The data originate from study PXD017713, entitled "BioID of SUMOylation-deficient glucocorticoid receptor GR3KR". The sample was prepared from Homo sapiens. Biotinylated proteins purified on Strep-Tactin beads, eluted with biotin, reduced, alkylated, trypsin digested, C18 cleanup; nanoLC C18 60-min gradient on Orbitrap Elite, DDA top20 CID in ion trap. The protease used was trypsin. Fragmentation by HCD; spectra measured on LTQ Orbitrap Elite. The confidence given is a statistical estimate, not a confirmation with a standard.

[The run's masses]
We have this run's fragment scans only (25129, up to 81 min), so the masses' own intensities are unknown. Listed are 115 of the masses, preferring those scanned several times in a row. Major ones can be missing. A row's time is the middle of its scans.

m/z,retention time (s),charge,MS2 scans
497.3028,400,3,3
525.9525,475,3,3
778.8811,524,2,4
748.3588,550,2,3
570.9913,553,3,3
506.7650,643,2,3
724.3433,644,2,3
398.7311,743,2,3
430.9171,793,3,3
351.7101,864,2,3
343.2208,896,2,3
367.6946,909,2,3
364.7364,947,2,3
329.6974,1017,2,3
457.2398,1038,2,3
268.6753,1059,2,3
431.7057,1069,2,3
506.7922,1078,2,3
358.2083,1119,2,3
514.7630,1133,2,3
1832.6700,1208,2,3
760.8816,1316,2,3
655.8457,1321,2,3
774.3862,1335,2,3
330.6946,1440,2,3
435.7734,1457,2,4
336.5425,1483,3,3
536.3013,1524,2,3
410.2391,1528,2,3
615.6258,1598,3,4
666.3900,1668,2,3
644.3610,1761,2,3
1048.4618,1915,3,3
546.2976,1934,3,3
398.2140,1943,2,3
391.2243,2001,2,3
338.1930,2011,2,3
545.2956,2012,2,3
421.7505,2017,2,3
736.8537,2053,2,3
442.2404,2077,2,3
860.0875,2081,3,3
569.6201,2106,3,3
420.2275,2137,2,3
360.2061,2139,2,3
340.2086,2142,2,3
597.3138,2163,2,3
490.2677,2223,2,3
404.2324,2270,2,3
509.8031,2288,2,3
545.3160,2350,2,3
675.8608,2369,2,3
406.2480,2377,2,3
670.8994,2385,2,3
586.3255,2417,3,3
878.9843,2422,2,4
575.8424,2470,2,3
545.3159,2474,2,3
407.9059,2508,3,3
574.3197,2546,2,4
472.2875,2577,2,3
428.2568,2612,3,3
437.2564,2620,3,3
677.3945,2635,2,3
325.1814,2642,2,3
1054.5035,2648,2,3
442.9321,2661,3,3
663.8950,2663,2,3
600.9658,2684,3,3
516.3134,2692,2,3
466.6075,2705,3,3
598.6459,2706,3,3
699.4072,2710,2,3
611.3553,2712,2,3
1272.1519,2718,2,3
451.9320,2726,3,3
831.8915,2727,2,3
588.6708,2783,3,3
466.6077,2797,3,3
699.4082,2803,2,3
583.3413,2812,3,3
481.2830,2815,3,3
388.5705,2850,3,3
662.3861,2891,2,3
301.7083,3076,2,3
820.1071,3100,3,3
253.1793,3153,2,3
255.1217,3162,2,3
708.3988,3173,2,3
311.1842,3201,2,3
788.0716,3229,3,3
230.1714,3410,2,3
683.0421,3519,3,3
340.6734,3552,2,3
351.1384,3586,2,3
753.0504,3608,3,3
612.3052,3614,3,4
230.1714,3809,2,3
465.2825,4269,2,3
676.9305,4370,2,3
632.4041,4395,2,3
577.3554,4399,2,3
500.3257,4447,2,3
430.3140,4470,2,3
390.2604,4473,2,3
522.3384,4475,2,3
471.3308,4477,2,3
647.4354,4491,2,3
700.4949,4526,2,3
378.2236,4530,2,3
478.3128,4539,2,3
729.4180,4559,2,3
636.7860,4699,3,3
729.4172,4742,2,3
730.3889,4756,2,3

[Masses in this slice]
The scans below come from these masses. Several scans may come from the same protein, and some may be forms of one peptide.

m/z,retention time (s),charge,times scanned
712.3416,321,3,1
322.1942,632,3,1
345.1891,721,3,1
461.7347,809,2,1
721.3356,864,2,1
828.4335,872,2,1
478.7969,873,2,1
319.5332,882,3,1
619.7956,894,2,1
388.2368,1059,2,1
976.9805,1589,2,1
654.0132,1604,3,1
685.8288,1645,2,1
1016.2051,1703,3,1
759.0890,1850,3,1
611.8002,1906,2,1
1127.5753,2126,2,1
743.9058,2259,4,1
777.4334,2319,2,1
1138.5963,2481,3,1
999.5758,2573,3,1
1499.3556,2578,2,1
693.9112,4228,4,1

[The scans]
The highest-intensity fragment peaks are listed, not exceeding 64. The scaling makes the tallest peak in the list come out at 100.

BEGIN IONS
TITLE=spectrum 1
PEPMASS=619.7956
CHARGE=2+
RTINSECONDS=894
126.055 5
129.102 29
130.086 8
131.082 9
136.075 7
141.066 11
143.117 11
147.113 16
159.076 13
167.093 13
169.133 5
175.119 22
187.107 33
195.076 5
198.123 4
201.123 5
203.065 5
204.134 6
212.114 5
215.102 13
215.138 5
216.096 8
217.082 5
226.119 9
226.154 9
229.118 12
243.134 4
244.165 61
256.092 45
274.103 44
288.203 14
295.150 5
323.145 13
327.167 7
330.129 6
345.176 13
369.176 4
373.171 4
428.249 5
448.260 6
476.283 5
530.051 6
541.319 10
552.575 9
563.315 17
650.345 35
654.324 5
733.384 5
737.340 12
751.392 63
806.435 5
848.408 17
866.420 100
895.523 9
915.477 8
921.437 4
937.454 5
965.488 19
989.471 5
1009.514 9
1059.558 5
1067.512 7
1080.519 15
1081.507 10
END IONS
Fragment annotation: {"y1 +R": 175.119, "y2 +L": 288.203, "y4 +ST": 476.283, "y5 +S": 563.315, "y6 +S": 650.345, "y7 +T": 751.392, "y8 +D": 866.420, "y9 +V": 965.488, "y10 +D": 1080.519, "b2 +AS": 159.076, "b3 +D": 274.103, "b4 +V": 373.171, "y7-18": 733.384, "y8-18": 848.408, "b2-18": 141.066, "b3-18": 256.092, "a2": 131.082, "a4": 345.176, "internal-DV-28": 187.107, "internal-SD": 203.065, "internal-DV": 215.102, "internal-TL": 215.138, "internal-DT": 217.082, "internal-DVD": 330.129}
Possible sequences:
- ASDVDTSSSTLR (secure)

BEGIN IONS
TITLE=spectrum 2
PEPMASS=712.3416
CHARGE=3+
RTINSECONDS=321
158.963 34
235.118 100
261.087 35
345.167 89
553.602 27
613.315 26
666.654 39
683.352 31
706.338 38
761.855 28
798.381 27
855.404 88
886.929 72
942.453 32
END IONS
Fragment annotation: {"y6": 683.352, "y7 +D": 798.381, "y8 +G": 855.404, "y13(2+)": 761.855, "y15(2+) +HL": 886.929, "y17(3+) +PQ": 666.654, "b2 +HP": 235.118, "b5 +QHL": 613.315, "y16-17(2+)": 942.453, "b3-18": 345.167, "prec-18(3+)": 706.338}
Possible sequences:
- HPQHLHQQHHGDAAQHTR (probable)

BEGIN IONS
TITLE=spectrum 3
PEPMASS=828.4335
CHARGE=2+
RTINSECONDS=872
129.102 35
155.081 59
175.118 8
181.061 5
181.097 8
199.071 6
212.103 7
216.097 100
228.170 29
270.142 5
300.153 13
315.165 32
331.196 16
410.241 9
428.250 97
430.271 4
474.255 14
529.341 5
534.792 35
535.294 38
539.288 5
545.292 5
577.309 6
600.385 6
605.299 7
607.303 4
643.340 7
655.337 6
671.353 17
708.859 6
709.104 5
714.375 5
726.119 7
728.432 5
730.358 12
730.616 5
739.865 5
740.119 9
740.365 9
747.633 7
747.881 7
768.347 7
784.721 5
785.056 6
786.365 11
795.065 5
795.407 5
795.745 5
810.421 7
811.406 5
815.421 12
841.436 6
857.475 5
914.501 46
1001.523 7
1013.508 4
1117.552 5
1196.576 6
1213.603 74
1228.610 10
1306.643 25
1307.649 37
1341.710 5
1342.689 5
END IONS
Fragment annotation: {"y3 +PSK": 331.196, "y4 +P": 428.250, "y6 +SQ": 643.340, "y7 +A": 714.375, "y8 +T": 815.421, "y9 +V": 914.501, "y10 +S": 1001.523, "y12 +PD": 1213.603, "y12(2+)": 607.303, "y13 +K": 1341.710, "y13(2+)": 671.353, "b2 +SQ": 216.097, "b3 +V": 315.165, "b6 +KPD": 655.337, "b8 +SV": 841.436, "b10 +TA": 1013.508, "b12 +SQ": 1228.610, "y1-18": 129.102, "y4-18": 410.241, "y5-17": 539.288, "y12-17": 1196.576, "b2-17": 199.071, "b13-18": 1307.649, "internal-VK": 228.170}
Possible sequences:
- SQVKPDSVTASQPPSK (secure)

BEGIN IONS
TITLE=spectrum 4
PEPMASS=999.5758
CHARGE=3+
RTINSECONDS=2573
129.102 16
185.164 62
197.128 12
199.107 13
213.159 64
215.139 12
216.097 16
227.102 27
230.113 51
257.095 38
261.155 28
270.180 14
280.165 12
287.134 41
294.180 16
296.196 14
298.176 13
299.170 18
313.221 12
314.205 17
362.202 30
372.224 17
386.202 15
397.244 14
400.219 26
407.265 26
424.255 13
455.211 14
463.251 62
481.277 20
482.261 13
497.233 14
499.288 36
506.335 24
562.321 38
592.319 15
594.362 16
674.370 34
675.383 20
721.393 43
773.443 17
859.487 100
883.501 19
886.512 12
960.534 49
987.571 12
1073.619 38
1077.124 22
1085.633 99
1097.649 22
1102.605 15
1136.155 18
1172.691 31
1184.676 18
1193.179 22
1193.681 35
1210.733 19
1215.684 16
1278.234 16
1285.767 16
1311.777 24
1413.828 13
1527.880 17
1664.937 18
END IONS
Fragment annotation: {"y2 +NK": 261.155, "y3 +T": 362.202, "y4 +T": 463.251, "y5 +V": 562.321, "y8 +PSI": 859.487, "y9 +T": 960.534, "y10 +L": 1073.619, "y11 +V": 1172.691, "y12 +L": 1285.767, "y13 +Q": 1413.828, "y14 +N": 1527.880, "y15 +H": 1664.937, "y20(2+)": 1085.633, "y21(2+) +T": 1136.155, "y22(2+) +N": 1193.179, "y24(2+) +GI": 1278.234, "b2 +VL": 213.159, "b3 +T": 314.205, "b5 +QG": 499.288, "y1-18": 129.102, "y20-17(2+)": 1077.124, "b3-18": 296.196, "b4-18": 424.255, "b5-18": 481.277, "b5-17": 482.261, "b6-18": 594.362, "a2": 185.164, "internal-PV": 197.128, "internal-TP": 199.107, "internal-LT": 215.139, "internal-NT": 216.097, "internal-TQ": 230.113, "internal-PSI-18": 280.165, "internal-TQG": 287.134, "internal-PPV": 294.180, "internal-PSI": 298.176, "internal-QGI": 299.170, "internal-GINT": 386.202, "internal-PSIV": 397.244, "internal-LTQG": 400.219, "internal-PPVL": 407.265, "internal-PPVLV": 506.335, "y22(2+)+i": 1193.681}
Possible sequences:
- VLTQGINTPPVLVHNQLVLTPSIVTTNK (secure)

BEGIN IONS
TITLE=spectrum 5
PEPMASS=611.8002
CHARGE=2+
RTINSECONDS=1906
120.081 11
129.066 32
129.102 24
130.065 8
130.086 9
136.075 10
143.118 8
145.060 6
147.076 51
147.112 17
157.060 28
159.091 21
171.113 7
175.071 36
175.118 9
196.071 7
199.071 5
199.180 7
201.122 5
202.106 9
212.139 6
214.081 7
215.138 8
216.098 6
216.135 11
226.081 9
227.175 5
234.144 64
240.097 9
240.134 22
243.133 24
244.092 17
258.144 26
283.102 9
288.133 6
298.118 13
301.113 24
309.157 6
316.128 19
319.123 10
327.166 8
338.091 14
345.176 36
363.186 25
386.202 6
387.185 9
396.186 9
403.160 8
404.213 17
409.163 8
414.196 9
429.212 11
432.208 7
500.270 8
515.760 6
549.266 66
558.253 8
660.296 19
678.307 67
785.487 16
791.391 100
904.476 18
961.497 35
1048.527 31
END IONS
Fragment annotation: {"y1 +K": 147.112, "y2 +S": 234.144, "y3 +E": 363.186, "y4 +W": 549.266, "y5 +E": 678.307, "y6 +L": 791.391, "y7 +L": 904.476, "y8 +G": 961.497, "y9 +S": 1048.527, "b2 +SS": 175.071, "b4 +SG": 319.123, "b5 +L": 432.208, "y1-18": 129.102, "y1-17": 130.086, "y2-18": 216.135, "y3-18": 345.176, "y5-18": 660.296, "y9-18(2+)": 515.760, "b2-18": 157.060, "b3-18": 244.092, "b4-18": 301.113, "b5-18": 414.196, "a2": 147.076, "a5": 404.213, "internal-GL-28": 143.118, "internal-SG": 145.060, "internal-GL": 171.113, "internal-LL-28": 199.180, "internal-LE-28": 215.138, "internal-LL": 227.175, "internal-SGL-18": 240.134, "internal-LE": 243.133, "internal-SGL": 258.144, "internal-EW-28": 288.133, "internal-EW-18": 298.118, "internal-EW": 316.128, "internal-WES": 403.160, "internal-LEW": 429.212, "internal-LEWE": 558.253, "Imm-W": 159.091}
Possible sequences:
- SSSGLLEWESK (secure)

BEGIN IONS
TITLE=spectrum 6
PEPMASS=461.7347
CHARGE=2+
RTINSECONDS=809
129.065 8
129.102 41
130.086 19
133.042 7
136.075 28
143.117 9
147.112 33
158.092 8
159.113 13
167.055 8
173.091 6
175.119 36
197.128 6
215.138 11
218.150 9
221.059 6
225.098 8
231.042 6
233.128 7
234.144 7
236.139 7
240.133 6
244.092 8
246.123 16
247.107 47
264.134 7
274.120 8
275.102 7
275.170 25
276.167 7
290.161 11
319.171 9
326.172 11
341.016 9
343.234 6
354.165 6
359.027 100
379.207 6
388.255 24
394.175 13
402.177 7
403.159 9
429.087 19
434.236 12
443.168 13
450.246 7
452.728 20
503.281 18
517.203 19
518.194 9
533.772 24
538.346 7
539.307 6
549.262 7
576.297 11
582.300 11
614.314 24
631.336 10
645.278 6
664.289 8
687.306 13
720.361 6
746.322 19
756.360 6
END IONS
Fragment annotation: {"y1 +K": 147.112, "y2 +A": 218.150, "y3 +G": 275.170, "y4 +L": 388.255, "y5 +D": 503.281, "y6 +Q": 631.336, "y1-18": 129.102, "y1-17": 130.086, "y6-17": 614.314, "b2-18": 274.120, "b2-17": 275.102, "b3-18": 402.177, "b3-17": 403.159, "b4-18": 517.203, "b6-18": 687.306, "a2": 264.134, "prec-18(2+)": 452.728, "Imm-Y": 136.075}
Possible sequences:
- QYQDLGAK (secure)

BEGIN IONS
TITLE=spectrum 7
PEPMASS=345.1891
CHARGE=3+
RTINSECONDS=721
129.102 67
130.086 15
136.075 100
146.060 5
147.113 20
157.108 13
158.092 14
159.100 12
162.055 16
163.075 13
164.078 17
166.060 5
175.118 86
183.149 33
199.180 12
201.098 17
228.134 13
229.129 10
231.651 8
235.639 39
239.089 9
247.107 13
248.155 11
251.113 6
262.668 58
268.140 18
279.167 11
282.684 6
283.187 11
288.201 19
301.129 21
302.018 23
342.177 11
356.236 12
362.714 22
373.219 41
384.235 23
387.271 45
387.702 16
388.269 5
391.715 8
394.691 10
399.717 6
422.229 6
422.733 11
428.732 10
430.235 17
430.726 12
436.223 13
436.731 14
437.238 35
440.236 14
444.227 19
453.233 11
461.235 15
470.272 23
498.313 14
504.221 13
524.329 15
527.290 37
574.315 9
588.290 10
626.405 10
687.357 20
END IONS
Fragment annotation: {"y1 +R": 175.118, "y2 +I": 288.201, "y3 +V": 387.271, "y4 +H": 524.329, "y4(2+)": 262.668, "y7(2+) +FM[Oxidation]S": 453.233, "y1-18": 157.108, "y1-17": 158.092, "y7-18(2+)": 444.227, "b4-17(2+)": 247.107}
Possible sequences:
- KFM[Oxidation]SHVIR (probable)

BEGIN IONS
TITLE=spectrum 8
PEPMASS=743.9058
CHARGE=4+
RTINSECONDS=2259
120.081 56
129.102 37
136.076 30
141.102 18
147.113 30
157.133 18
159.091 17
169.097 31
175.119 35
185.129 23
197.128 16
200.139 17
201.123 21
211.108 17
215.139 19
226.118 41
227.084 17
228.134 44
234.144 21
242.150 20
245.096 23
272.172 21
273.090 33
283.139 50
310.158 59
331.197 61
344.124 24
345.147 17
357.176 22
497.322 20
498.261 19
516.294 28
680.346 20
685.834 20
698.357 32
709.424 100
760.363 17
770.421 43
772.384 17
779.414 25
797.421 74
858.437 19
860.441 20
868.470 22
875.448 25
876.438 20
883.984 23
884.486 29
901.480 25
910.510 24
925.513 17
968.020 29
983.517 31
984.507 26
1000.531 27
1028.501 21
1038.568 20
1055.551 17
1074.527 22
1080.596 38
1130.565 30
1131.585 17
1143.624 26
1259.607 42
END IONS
Fragment annotation: {"y1 +K": 147.113, "y2 +S": 234.144, "y3 +P": 331.197, "y7": 709.424, "y10 +PHH": 1080.596, "y15(2+)": 770.421, "y17(2+) +NL": 883.984, "y19(2+) +PA": 968.020, "b4": 698.357, "b5 +V": 797.421, "b6 +L": 910.510, "b7 +Q": 1038.568, "y1-18": 129.102, "b4-18": 680.346, "b5-18": 779.414, "b18-17(2+)": 1055.551, "a2": 215.139, "internal-PAN": 283.139, "y17(2+)+i": 884.486}
Possible sequences:
- IETK[Biotin]VLQPANLGSTLTPHHPPALPSK (uncertain)

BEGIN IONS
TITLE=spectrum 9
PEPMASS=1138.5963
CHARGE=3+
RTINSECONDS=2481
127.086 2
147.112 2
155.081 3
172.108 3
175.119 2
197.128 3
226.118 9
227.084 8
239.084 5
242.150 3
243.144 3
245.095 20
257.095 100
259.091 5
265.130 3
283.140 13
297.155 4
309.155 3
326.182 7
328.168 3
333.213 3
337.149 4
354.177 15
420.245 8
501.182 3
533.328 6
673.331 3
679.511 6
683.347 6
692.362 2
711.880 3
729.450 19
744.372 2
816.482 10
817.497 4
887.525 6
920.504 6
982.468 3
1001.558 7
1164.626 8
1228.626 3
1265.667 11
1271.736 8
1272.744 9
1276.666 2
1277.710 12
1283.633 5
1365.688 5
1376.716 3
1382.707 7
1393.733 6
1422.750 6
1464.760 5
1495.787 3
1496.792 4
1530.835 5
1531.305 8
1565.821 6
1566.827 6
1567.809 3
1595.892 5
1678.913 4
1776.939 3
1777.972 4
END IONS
Fragment annotation: {"y1 +K": 147.112, "y3 +SV": 333.213, "y4 +S": 420.245, "y5 +I": 533.328, "y7 +PV": 729.450, "y8 +S": 816.482, "y9 +A": 887.525, "y10 +N": 1001.558, "y11 +Y": 1164.626, "y12 +T": 1265.667, "y13 +Q": 1393.733, "y14 +A": 1464.760, "y15 +T": 1565.821, "y16 +L": 1678.913, "y17 +V": 1777.972, "b2 +GP": 155.081, "b3 +Q": 283.140, "b4 +A": 354.177, "y13-17": 1376.716, "b3-18": 265.130, "b4-17": 337.149, "a2": 127.086, "a4": 326.182, "internal-PAG": 226.118, "internal-PQA": 297.155, "y15+i": 1566.827}
Possible sequences:
- GPQAPAGYANVATHSTLVLTAQTYNASPVISSVK (secure)

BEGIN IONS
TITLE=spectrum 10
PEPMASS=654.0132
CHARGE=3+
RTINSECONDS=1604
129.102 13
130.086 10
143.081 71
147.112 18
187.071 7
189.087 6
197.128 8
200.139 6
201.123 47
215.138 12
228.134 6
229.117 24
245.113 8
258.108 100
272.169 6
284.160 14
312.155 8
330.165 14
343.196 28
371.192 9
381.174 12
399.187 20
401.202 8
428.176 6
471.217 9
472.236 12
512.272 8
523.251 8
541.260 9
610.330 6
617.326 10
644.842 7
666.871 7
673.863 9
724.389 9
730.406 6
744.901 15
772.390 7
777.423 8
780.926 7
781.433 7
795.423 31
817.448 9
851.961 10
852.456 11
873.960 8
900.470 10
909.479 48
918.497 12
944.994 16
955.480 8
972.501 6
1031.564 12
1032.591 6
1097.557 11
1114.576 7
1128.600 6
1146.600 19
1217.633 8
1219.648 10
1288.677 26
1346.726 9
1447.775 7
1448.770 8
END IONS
Fragment annotation: none made
Possible sequences: unidentified

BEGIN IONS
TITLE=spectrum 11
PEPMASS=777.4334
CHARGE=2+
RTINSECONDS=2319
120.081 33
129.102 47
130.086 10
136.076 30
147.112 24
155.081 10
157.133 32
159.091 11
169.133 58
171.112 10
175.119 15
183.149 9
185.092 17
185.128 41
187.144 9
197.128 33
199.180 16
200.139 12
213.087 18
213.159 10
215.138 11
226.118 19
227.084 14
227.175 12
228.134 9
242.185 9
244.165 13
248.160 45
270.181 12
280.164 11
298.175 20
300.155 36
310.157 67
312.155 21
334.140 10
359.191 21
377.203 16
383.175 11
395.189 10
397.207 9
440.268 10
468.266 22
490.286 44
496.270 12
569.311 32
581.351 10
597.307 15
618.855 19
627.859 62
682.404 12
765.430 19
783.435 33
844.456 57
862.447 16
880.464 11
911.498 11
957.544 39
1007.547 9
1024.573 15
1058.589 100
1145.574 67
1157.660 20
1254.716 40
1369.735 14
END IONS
Fragment annotation: {"y1 +K": 147.112, "y2 +T": 248.160, "y3 +E": 377.203, "y4 +I": 490.286, "y5 +K[Biotin]": 844.456, "y6 +L": 957.544, "y7 +T": 1058.589, "y8 +V": 1157.660, "y9 +P": 1254.716, "y9(2+)": 627.859, "y10 +D": 1369.735, "b2 +LA": 185.128, "b3 +D": 300.155, "b4 +P": 397.207, "y1-18": 129.102, "y1-17": 130.086, "y3-18": 359.191, "y9-18(2+)": 618.855, "a2": 157.133, "internal-PV-28": 169.133, "internal-DP-28": 185.092, "internal-TL-28": 187.144, "internal-PV": 197.128, "internal-DP": 213.087, "internal-TL": 215.138, "internal-PVT-18": 280.164, "internal-PVT": 298.175, "internal-DPV": 312.155, "internal-LK[Biotin]-28": 440.268, "internal-LK[Biotin]": 468.266, "internal-TLK[Biotin]": 569.311, "internal-LK[Biotin]I": 581.351, "internal-K[Biotin]IE": 597.307, "internal-PVTLK[Biotin]": 765.430}
Possible sequences:
- LADPVTLK[Biotin]IETK (probable)

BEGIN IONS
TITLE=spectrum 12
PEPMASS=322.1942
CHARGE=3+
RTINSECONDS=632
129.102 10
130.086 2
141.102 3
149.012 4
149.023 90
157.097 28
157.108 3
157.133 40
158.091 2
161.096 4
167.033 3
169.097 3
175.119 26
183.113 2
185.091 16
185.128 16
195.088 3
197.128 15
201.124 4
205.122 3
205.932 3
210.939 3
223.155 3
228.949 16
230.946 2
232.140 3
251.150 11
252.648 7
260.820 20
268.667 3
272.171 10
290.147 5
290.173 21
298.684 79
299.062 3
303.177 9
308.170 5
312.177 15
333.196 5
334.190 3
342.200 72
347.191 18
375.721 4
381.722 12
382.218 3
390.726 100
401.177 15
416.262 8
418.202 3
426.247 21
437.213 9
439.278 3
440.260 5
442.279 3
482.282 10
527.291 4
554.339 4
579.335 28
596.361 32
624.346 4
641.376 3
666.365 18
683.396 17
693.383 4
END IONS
Fragment annotation: {"y1 +R": 175.119, "y2 +P": 272.171, "y5 +PAR": 596.361, "y5(2+)": 298.684, "y6 +S": 683.396, "y6(2+)": 342.200, "y7(2+) +P": 390.726, "y7(3+)": 260.820, "y8(2+) +A": 426.247, "b2 +LA": 185.128, "y1-18": 157.108, "y1-17": 158.091, "y4-17": 482.282, "y5-17": 579.335, "y5-17(2+)": 290.173, "y6-17": 666.365, "y6-18(2+)": 333.196, "y7-18(2+)": 381.722, "y7-17(2+)": 382.218, "a2": 157.133, "internal-AP-28": 141.102, "internal-PS-28": 157.097, "internal-AP": 169.097, "internal-PS": 185.091}
Possible sequences:
- LAPSPARPR (secure)

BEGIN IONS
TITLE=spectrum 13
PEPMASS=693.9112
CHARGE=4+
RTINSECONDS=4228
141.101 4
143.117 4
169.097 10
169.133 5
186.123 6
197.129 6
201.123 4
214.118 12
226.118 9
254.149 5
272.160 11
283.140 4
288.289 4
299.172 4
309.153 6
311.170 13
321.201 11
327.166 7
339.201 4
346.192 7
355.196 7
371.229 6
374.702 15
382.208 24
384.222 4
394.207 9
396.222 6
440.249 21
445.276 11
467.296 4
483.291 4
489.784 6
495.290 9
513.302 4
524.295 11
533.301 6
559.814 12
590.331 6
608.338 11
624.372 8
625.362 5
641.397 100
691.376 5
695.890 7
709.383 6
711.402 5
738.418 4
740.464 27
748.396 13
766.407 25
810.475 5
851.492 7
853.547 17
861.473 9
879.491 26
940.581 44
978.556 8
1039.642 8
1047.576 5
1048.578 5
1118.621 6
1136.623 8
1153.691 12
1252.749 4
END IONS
Fragment annotation: {"y4": 445.276, "y6 +PV": 641.397, "y6(2+)": 321.201, "y7 +V": 740.464, "y8 +L": 853.547, "y9 +S": 940.581, "y10 +V": 1039.642, "y11 +N": 1153.691, "y12 +V": 1252.749, "b2 +PA": 169.097, "b4 +PQ": 394.207, "b6 +TL": 608.338, "b7 +T": 709.383, "b8 +G": 766.407, "b9 +L": 879.491, "b10 +V": 978.556, "b12 +SA": 1136.623, "y6-17": 624.372, "b6-18": 590.331, "b7-18": 691.376, "b8-18": 748.396, "b9-18": 861.473, "b11-18": 1047.576, "b12-18": 1118.621, "a2": 141.101, "a9": 851.492, "internal-VP-28": 169.133, "internal-VN-28": 186.123, "internal-VP": 197.129, "internal-SL": 201.123, "internal-VN": 214.118, "internal-PQ": 226.118, "internal-LTG-18": 254.149, "internal-LTG": 272.160, "internal-NAL": 299.172, "internal-PQT-18": 309.153, "internal-PVN": 311.170, "internal-PQT": 327.166, "internal-TGLV": 371.229, "internal-PVNA": 382.208, "internal-GLVN": 384.222, "internal-PQTL": 440.249, "internal-PVNAL": 495.290, "b11-18+i": 1048.578}
Possible sequences:
- PAPQTLTGLVSALTGLVNVSLVPVNALK (secure)

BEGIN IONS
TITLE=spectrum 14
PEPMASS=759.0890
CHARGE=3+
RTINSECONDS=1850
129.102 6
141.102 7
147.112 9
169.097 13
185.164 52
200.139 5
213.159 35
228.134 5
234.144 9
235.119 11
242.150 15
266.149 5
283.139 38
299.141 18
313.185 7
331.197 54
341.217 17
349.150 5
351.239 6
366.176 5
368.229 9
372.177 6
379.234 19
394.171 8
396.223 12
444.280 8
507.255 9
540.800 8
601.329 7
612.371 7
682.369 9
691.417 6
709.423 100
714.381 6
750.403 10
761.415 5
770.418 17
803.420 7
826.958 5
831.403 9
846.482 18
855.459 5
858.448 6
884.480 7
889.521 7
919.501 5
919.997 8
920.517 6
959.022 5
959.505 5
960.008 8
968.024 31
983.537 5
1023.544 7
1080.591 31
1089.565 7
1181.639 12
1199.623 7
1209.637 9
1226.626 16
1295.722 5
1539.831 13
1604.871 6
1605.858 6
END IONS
Fragment annotation: {"y1 +K": 147.112, "y2 +S": 234.144, "y3 +P": 331.197, "y4 +L": 444.280, "y6 +PA": 612.371, "y7 +P": 709.423, "y8 +H": 846.482, "y9 +H": 983.537, "y10 +P": 1080.591, "y10(2+)": 540.800, "y11 +T": 1181.639, "y15": 1539.831, "y15(2+)": 770.418, "y16(2+) +L": 826.958, "y18(2+) +AN": 919.501, "y19(2+) +P": 968.024, "b2 +VL": 213.159, "b3 +Q": 341.217, "y1-18": 129.102, "y3-18": 313.185, "y7-18": 691.417, "y15-18(2+)": 761.415, "y19-18(2+)": 959.022, "y19-17(2+)": 959.505, "y20-17(2+)": 1023.544, "a2": 185.164, "internal-PA-28": 141.102, "internal-PA": 169.097, "internal-NL-28": 200.139, "internal-NL": 228.134, "internal-PH": 235.119, "internal-LQ": 242.150, "internal-PPA": 266.149, "internal-PAN": 283.139, "internal-PHH": 372.177, "internal-PPAL": 379.234, "internal-PANL": 396.223, "y18(2+)+i": 919.997, "y19-17(2+)+i": 960.008}
Possible sequences:
- VLQPANLGSTLTPHHPPALPSK (secure)

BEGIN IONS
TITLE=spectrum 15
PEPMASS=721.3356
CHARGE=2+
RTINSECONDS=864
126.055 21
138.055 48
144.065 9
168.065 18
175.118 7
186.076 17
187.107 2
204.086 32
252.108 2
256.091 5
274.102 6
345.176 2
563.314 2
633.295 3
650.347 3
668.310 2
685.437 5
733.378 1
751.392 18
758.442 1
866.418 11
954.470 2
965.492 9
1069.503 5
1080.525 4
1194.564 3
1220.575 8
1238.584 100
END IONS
Fragment annotation: {"y1 +R": 175.118, "y5": 563.314, "y6 +S": 650.347, "y7 +T": 751.392, "y8 +D": 866.418, "y9 +V": 965.492, "y10 +D": 1080.525, "b3 +ASD": 274.102, "y7-18": 733.378, "b3-18": 256.091, "HexNAc fragment": 138.055, "HexNAc fragment": 144.065, "HexNAc-2H2O": 168.065, "HexNAc-H2O": 186.076, "HexNAc": 204.086, "Y0": 1238.584}
Possible sequences:
- ASDVDTSSSTLR + O-linked sugar of composition HexNAc1 (+203.079 Da) (site open) (probable)

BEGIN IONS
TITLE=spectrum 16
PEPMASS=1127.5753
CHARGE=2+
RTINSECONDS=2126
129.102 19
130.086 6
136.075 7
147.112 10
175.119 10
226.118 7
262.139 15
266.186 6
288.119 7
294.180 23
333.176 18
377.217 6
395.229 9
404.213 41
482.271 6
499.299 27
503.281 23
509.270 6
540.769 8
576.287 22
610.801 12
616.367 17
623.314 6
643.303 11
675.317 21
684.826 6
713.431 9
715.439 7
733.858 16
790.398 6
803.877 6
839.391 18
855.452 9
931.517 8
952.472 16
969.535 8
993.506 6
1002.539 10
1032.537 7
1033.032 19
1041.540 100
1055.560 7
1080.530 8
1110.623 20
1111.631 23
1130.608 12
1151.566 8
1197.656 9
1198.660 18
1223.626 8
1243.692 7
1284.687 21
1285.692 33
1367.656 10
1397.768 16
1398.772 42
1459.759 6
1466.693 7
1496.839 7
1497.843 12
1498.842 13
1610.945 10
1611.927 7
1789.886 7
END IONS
Fragment annotation: {"y1 +K": 147.112, "y2 +D": 262.139, "y3 +A": 333.176, "y4 +A": 404.213, "y5 +V": 503.281, "y6 +L": 616.367, "y7 +V": 715.439, "y9 +SE": 931.517, "y10 +A": 1002.539, "y11 +Q": 1130.608, "y12 +I": 1243.692, "y14 +SE": 1459.759, "y20(2+)": 1041.540, "y1-18": 129.102, "y1-17": 130.086, "y20-18(2+)": 1032.537, "y20-17(2+)": 1033.032, "internal-ASE": 288.119, "internal-PPV": 294.180, "internal-PPVT": 395.229, "internal-PPVTN": 509.270, "internal-PPVTNN": 623.314}
Possible sequences:
- TAPPVTNNSEIQASEVLVAADK (secure)

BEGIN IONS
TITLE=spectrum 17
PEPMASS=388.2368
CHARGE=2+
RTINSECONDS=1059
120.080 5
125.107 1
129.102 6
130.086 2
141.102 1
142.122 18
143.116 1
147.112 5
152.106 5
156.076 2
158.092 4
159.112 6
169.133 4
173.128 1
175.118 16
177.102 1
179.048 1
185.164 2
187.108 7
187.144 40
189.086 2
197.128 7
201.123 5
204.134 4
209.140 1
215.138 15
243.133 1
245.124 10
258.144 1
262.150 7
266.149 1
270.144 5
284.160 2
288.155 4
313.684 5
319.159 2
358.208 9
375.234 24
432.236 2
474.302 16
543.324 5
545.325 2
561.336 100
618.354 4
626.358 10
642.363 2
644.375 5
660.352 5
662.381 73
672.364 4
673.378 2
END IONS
Fragment annotation: {"y1 +R": 175.118, "y2 +S": 262.150, "y3 +I": 375.234, "y4 +V": 474.302, "y5 +S": 561.336, "y6 +T": 662.381, "b2 +IT": 215.138, "y1-17": 158.092, "y2-17": 245.124, "y3-17": 358.208, "y5-18": 543.324, "y6-18": 644.375, "b2-18": 197.128, "b3-18": 284.160, "a2": 187.144, "internal-SV-28": 159.112, "internal-IS-28": 173.128, "internal-SV": 187.108, "internal-TS": 189.086, "internal-IS": 201.123, "internal-TSV-18": 270.144, "internal-TSV": 288.155}
Possible sequences:
- ITSVISR (secure)

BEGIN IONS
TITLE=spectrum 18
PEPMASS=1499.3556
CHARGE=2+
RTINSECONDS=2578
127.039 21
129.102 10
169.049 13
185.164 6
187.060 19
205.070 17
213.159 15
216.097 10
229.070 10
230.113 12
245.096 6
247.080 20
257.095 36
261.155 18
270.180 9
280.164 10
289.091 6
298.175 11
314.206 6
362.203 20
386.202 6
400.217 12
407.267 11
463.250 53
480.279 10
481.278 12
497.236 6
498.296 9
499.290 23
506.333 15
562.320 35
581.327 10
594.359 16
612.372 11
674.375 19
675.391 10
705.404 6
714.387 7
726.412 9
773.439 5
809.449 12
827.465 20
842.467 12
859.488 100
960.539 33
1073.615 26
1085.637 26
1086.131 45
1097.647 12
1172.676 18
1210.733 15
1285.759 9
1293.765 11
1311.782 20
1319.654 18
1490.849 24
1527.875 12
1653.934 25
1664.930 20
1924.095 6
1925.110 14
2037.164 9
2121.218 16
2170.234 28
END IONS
Fragment annotation: {"y2 +NK": 261.155, "y3 +T": 362.203, "y4 +T": 463.250, "y5 +V": 562.320, "y6 +I": 675.391, "y8 +PS": 859.488, "y9 +T": 960.539, "y10 +L": 1073.615, "y11 +V": 1172.676, "y12 +L": 1285.759, "y14 +NQ": 1527.875, "y15 +H": 1664.930, "y20": 2170.234, "y20(2+)": 1085.637, "b2 +VL": 213.159, "b3 +T": 314.206, "b5 +QG": 499.290, "b6 +I": 612.372, "b7 +N": 726.412, "b8 +T": 827.465, "b18": 1924.095, "b19 +L": 2037.164, "y1-18": 129.102, "y8-17": 842.467, "b5-18": 481.278, "b6-18": 594.359, "b8-18": 809.449, "b20-17": 2121.218, "a2": 185.164, "internal-NT": 216.097, "internal-TQ": 230.113, "internal-PSI-18": 280.164, "internal-PSI": 298.175, "internal-GINT": 386.202, "internal-LTQG": 400.217, "internal-PPVL": 407.267, "internal-PPVLV": 506.333, "y20(2+)+i": 1086.131, "b18+i": 1925.110}
Possible sequences:
- VLTQGINTPPVLVHNQLVLTPSIVTTNK as its M+1 isotope (secure)

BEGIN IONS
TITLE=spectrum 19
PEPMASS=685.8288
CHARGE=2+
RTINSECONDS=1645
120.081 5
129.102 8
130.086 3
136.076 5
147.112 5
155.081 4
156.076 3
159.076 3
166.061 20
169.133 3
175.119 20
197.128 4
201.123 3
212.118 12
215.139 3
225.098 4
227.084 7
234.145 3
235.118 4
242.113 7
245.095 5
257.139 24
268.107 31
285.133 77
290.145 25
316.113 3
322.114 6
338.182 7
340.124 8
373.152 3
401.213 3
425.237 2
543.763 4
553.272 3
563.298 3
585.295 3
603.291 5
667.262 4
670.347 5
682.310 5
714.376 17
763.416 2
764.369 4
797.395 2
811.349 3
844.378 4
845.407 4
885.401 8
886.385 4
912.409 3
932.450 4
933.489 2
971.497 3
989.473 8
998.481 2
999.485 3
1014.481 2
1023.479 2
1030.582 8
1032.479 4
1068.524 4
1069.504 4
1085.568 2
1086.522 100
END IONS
Fragment annotation: {"y1 +R": 175.119, "y2 +D": 290.145, "y6": 714.376, "y7 +M": 845.407, "y8 +S": 932.450, "y9 +G": 989.473, "y10 +P": 1086.522, "y10(2+)": 543.763, "b2 +FH": 285.133, "y10-17": 1069.504, "y11-18(2+)": 603.291, "a2": 257.139, "internal-PG": 155.081, "internal-PV-28": 169.133, "internal-PV": 197.128, "internal-HP": 235.118, "internal-PGS": 242.113, "internal-PGSM": 373.152, "internal-PVID": 425.237, "Imm-F": 120.081}
Possible sequences:
- FHPGSMPVIDDR (secure)

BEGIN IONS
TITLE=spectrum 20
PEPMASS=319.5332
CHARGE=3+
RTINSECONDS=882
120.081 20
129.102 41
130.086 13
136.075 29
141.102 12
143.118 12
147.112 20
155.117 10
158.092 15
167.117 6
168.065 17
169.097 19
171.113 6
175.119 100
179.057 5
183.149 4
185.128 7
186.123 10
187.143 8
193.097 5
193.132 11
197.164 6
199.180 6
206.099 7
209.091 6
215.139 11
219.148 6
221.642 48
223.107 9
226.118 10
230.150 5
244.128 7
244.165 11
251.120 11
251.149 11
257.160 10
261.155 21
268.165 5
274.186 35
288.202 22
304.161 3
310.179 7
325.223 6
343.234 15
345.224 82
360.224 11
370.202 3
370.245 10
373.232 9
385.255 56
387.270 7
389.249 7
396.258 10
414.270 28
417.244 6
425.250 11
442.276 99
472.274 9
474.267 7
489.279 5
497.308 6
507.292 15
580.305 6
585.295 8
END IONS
Fragment annotation: {"y1 +R": 175.119, "y2 +V": 274.186, "y3 +A": 345.224, "y4 +P": 442.276, "y4(2+)": 221.642, "b2 +KT": 230.150, "b3 +L": 343.234, "b4 +A": 414.270, "y1-17": 158.092, "y2-17": 257.160, "y4-17": 425.250, "b3-18": 325.223, "b4-18": 396.258, "b5-18": 497.308, "internal-PA-28": 141.102, "internal-AV-28": 143.118, "internal-PA": 169.097, "internal-AV": 171.113, "internal-LA": 185.128, "internal-TL-28": 187.143, "internal-TL": 215.139, "internal-PAV": 268.165}
Possible sequences:
- KTLATPAVR (secure)

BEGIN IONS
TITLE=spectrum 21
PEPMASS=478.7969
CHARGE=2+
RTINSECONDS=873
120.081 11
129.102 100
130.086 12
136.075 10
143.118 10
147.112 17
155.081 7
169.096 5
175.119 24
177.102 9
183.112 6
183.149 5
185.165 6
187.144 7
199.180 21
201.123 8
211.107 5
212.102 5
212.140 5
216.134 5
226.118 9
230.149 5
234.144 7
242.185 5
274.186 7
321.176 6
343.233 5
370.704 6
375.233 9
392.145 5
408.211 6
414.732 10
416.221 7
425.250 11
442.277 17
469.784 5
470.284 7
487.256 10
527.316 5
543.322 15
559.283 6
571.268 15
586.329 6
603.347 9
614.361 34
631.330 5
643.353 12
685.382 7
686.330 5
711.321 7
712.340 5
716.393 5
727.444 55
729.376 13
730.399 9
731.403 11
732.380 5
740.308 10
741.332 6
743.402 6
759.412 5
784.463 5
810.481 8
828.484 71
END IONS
The same neutral mass as scan 20, at another charge and at about the same time. Recurring here: scan 20's b2, b3, y1, y2 and y4.
Fragment annotation: {"y1 +R": 175.119, "y2 +V": 274.186, "y4 +PA": 442.277, "y5 +T": 543.322, "y6 +A": 614.361, "y7 +L": 727.444, "y8 +T": 828.484, "b2 +KT": 230.149, "b3 +L": 343.233, "y4-17": 425.250, "y8-18": 810.481, "b2-18": 212.140, "prec-17(2+)": 470.284}
Possible sequences:
- KTLATPAVR (secure)

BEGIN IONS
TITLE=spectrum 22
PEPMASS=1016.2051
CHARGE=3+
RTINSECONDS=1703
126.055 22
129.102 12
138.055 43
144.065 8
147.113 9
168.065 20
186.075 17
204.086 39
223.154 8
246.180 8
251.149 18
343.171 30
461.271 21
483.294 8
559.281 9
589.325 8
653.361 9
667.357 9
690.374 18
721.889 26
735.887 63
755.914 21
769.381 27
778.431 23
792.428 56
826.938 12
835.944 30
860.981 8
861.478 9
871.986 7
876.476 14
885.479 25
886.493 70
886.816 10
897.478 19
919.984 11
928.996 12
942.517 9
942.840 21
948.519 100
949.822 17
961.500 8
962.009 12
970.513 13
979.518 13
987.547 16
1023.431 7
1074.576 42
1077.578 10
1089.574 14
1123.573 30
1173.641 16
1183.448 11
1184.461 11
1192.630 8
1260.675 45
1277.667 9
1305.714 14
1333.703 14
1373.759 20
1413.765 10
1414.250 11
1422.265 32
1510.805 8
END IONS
Fragment annotation: {"y1 +K": 147.113, "y2 +V": 246.180, "y5 +GGT": 461.271, "y6 +Q": 589.325, "y7 +T": 690.374, "y9 +PV": 886.493, "y10 +T": 987.547, "y11 +S": 1074.576, "y12 +V": 1173.641, "y13 +S": 1260.675, "y14 +L": 1373.759, "y15 +H": 1510.805, "y15(2+)": 755.914, "y17(2+) +PI": 860.981, "b3 +ADR": 343.171, "b7": 769.381, "b8 +K": 897.478, "b10 +PE": 1123.573, "b12 +PI": 1333.703, "b12(2+)": 667.357, "b13(2+) +H": 735.887, "b14(2+) +L": 792.428, "b15(2+) +S": 835.944, "b16(2+) +V": 885.479, "b17(2+) +S": 928.996, "b18(2+) +T": 979.518, "b20(2+) +PV": 1077.578, "y1-18": 129.102, "y10-17": 970.513, "b15-18(2+)": 826.938, "b16-18(2+)": 876.476, "b17-18(2+)": 919.984, "a12": 1305.714, "HexNAc fragment": 138.055, "HexNAc fragment": 144.065, "HexNAc-2H2O": 168.065, "HexNAc-H2O": 186.075, "HexNAc": 204.086, "Y0(3+)": 948.519, "Y0(2+)": 1422.265, "internal-IH-28": 223.154, "internal-IH": 251.149, "y17(2+)+i": 861.478}
Possible sequences:
- ADRPSLEKPEPIHLSVSTPVTQGGTVK plus O-linked sugar of composition HexNAc1 (+203.079 Da), site not determined (probable)

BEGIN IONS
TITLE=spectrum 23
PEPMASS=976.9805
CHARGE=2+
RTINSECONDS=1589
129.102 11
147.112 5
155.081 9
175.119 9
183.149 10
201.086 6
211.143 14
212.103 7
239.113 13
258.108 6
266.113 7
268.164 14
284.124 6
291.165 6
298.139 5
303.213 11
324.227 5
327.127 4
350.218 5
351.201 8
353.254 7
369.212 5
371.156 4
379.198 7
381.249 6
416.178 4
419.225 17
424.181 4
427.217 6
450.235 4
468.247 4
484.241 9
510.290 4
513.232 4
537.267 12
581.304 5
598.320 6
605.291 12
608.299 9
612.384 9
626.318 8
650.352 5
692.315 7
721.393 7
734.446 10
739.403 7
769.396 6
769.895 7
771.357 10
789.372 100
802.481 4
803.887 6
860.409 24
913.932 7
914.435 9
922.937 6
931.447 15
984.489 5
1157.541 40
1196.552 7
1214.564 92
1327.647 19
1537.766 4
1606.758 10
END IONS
Fragment annotation: {"y1 +K": 147.112, "y3 +GS": 291.165, "y5 +GA": 419.225, "y7 +GE": 605.291, "y8 +S": 692.315, "y9 +P": 789.372, "y10 +A": 860.409, "y11 +A": 931.447, "y13 +PE": 1157.541, "y14 +G": 1214.564, "y15 +L": 1327.647, "y17(2+) +PL": 769.396, "b5": 416.178, "b6 +P": 513.232, "b7 +L": 626.318, "b8 +L": 739.403, "y1-18": 129.102, "y9-18": 771.357, "y14-18": 1196.552, "b3-18": 212.103, "b7-18": 608.299, "b8-18": 721.393, "a7": 598.320, "internal-GP": 155.081, "internal-PL-28": 183.149, "internal-AE": 201.086, "internal-PL": 211.143, "internal-AEG": 258.108, "internal-EGP-18": 266.113, "internal-GPL": 268.164, "internal-EGP": 284.124, "internal-PEA": 298.139, "internal-PLL": 324.227, "internal-PSGE": 371.156, "internal-GPLL": 381.249, "y17(2+)+i": 769.895}
Possible sequences:
- ASAEGPLLGPEAAPSGEGAGSK (secure)

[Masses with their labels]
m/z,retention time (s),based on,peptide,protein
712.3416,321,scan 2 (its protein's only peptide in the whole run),HPQHLHQQHHGDAAQHTR,BIRC6 (rests on one peptide)
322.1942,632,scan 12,LAPSPARPR,IRS4
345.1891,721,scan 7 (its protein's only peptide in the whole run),KFM[Oxidation]SHVIR,LRRC37B (rests on one peptide)
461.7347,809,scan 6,QYQDLGAK,AFG3L2
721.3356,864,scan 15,"ASDVDTSSSTLR plus O-linked sugar of composition HexNAc1 (+203.079 Da), site not determined",SPEN
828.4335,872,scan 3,SQVKPDSVTASQPPSK,SPEN
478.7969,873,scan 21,KTLATPAVR,DBT
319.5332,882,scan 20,KTLATPAVR,DBT
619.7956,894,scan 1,ASDVDTSSSTLR,SPEN
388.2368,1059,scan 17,ITSVISR,SPEN
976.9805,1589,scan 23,ASAEGPLLGPEAAPSGEGAGSK,CHLSN
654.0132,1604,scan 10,not assigned,-
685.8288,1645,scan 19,FHPGSMPVIDDR,SPEN
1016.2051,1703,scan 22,"ADRPSLEKPEPIHLSVSTPVTQGGTVK plus O-linked sugar of composition HexNAc1 (+203.079 Da), site not determined",SPEN
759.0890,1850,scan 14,VLQPANLGSTLTPHHPPALPSK,SPEN
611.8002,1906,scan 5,SSSGLLEWESK,HNRNPL
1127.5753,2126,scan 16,TAPPVTNNSEIQASEVLVAADK,SPEN
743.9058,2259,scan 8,IETK[Biotin]VLQPANLGSTLTPHHPPALPSK (only a guess),"SPEN, if the peptide is right"
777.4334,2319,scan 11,LADPVTLK[Biotin]IETK,SPEN
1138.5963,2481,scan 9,GPQAPAGYANVATHSTLVLTAQTYNASPVISSVK,SPEN
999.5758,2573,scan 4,VLTQGINTPPVLVHNQLVLTPSIVTTNK,SPEN
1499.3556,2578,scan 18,VLTQGINTPPVLVHNQLVLTPSIVTTNK as its M+1 isotope,SPEN
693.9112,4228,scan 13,PAPQTLTGLVSALTGLVNVSLVPVNALK,SPEN

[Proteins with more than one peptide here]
- Scans 1, 3, 4, 9, 11, 13, 14, 15, 16, 17, 18, 19 and 22: 11 peptides of Msx2-interacting protein (SPEN, Q96T58). These scans cover residues 2524-2535, 2586-2607, 2618-2624, 2642-2669, 2785-2796, 2854-2958 and 2960-2993 of its 3664 residues. Scan 8 may belong here too.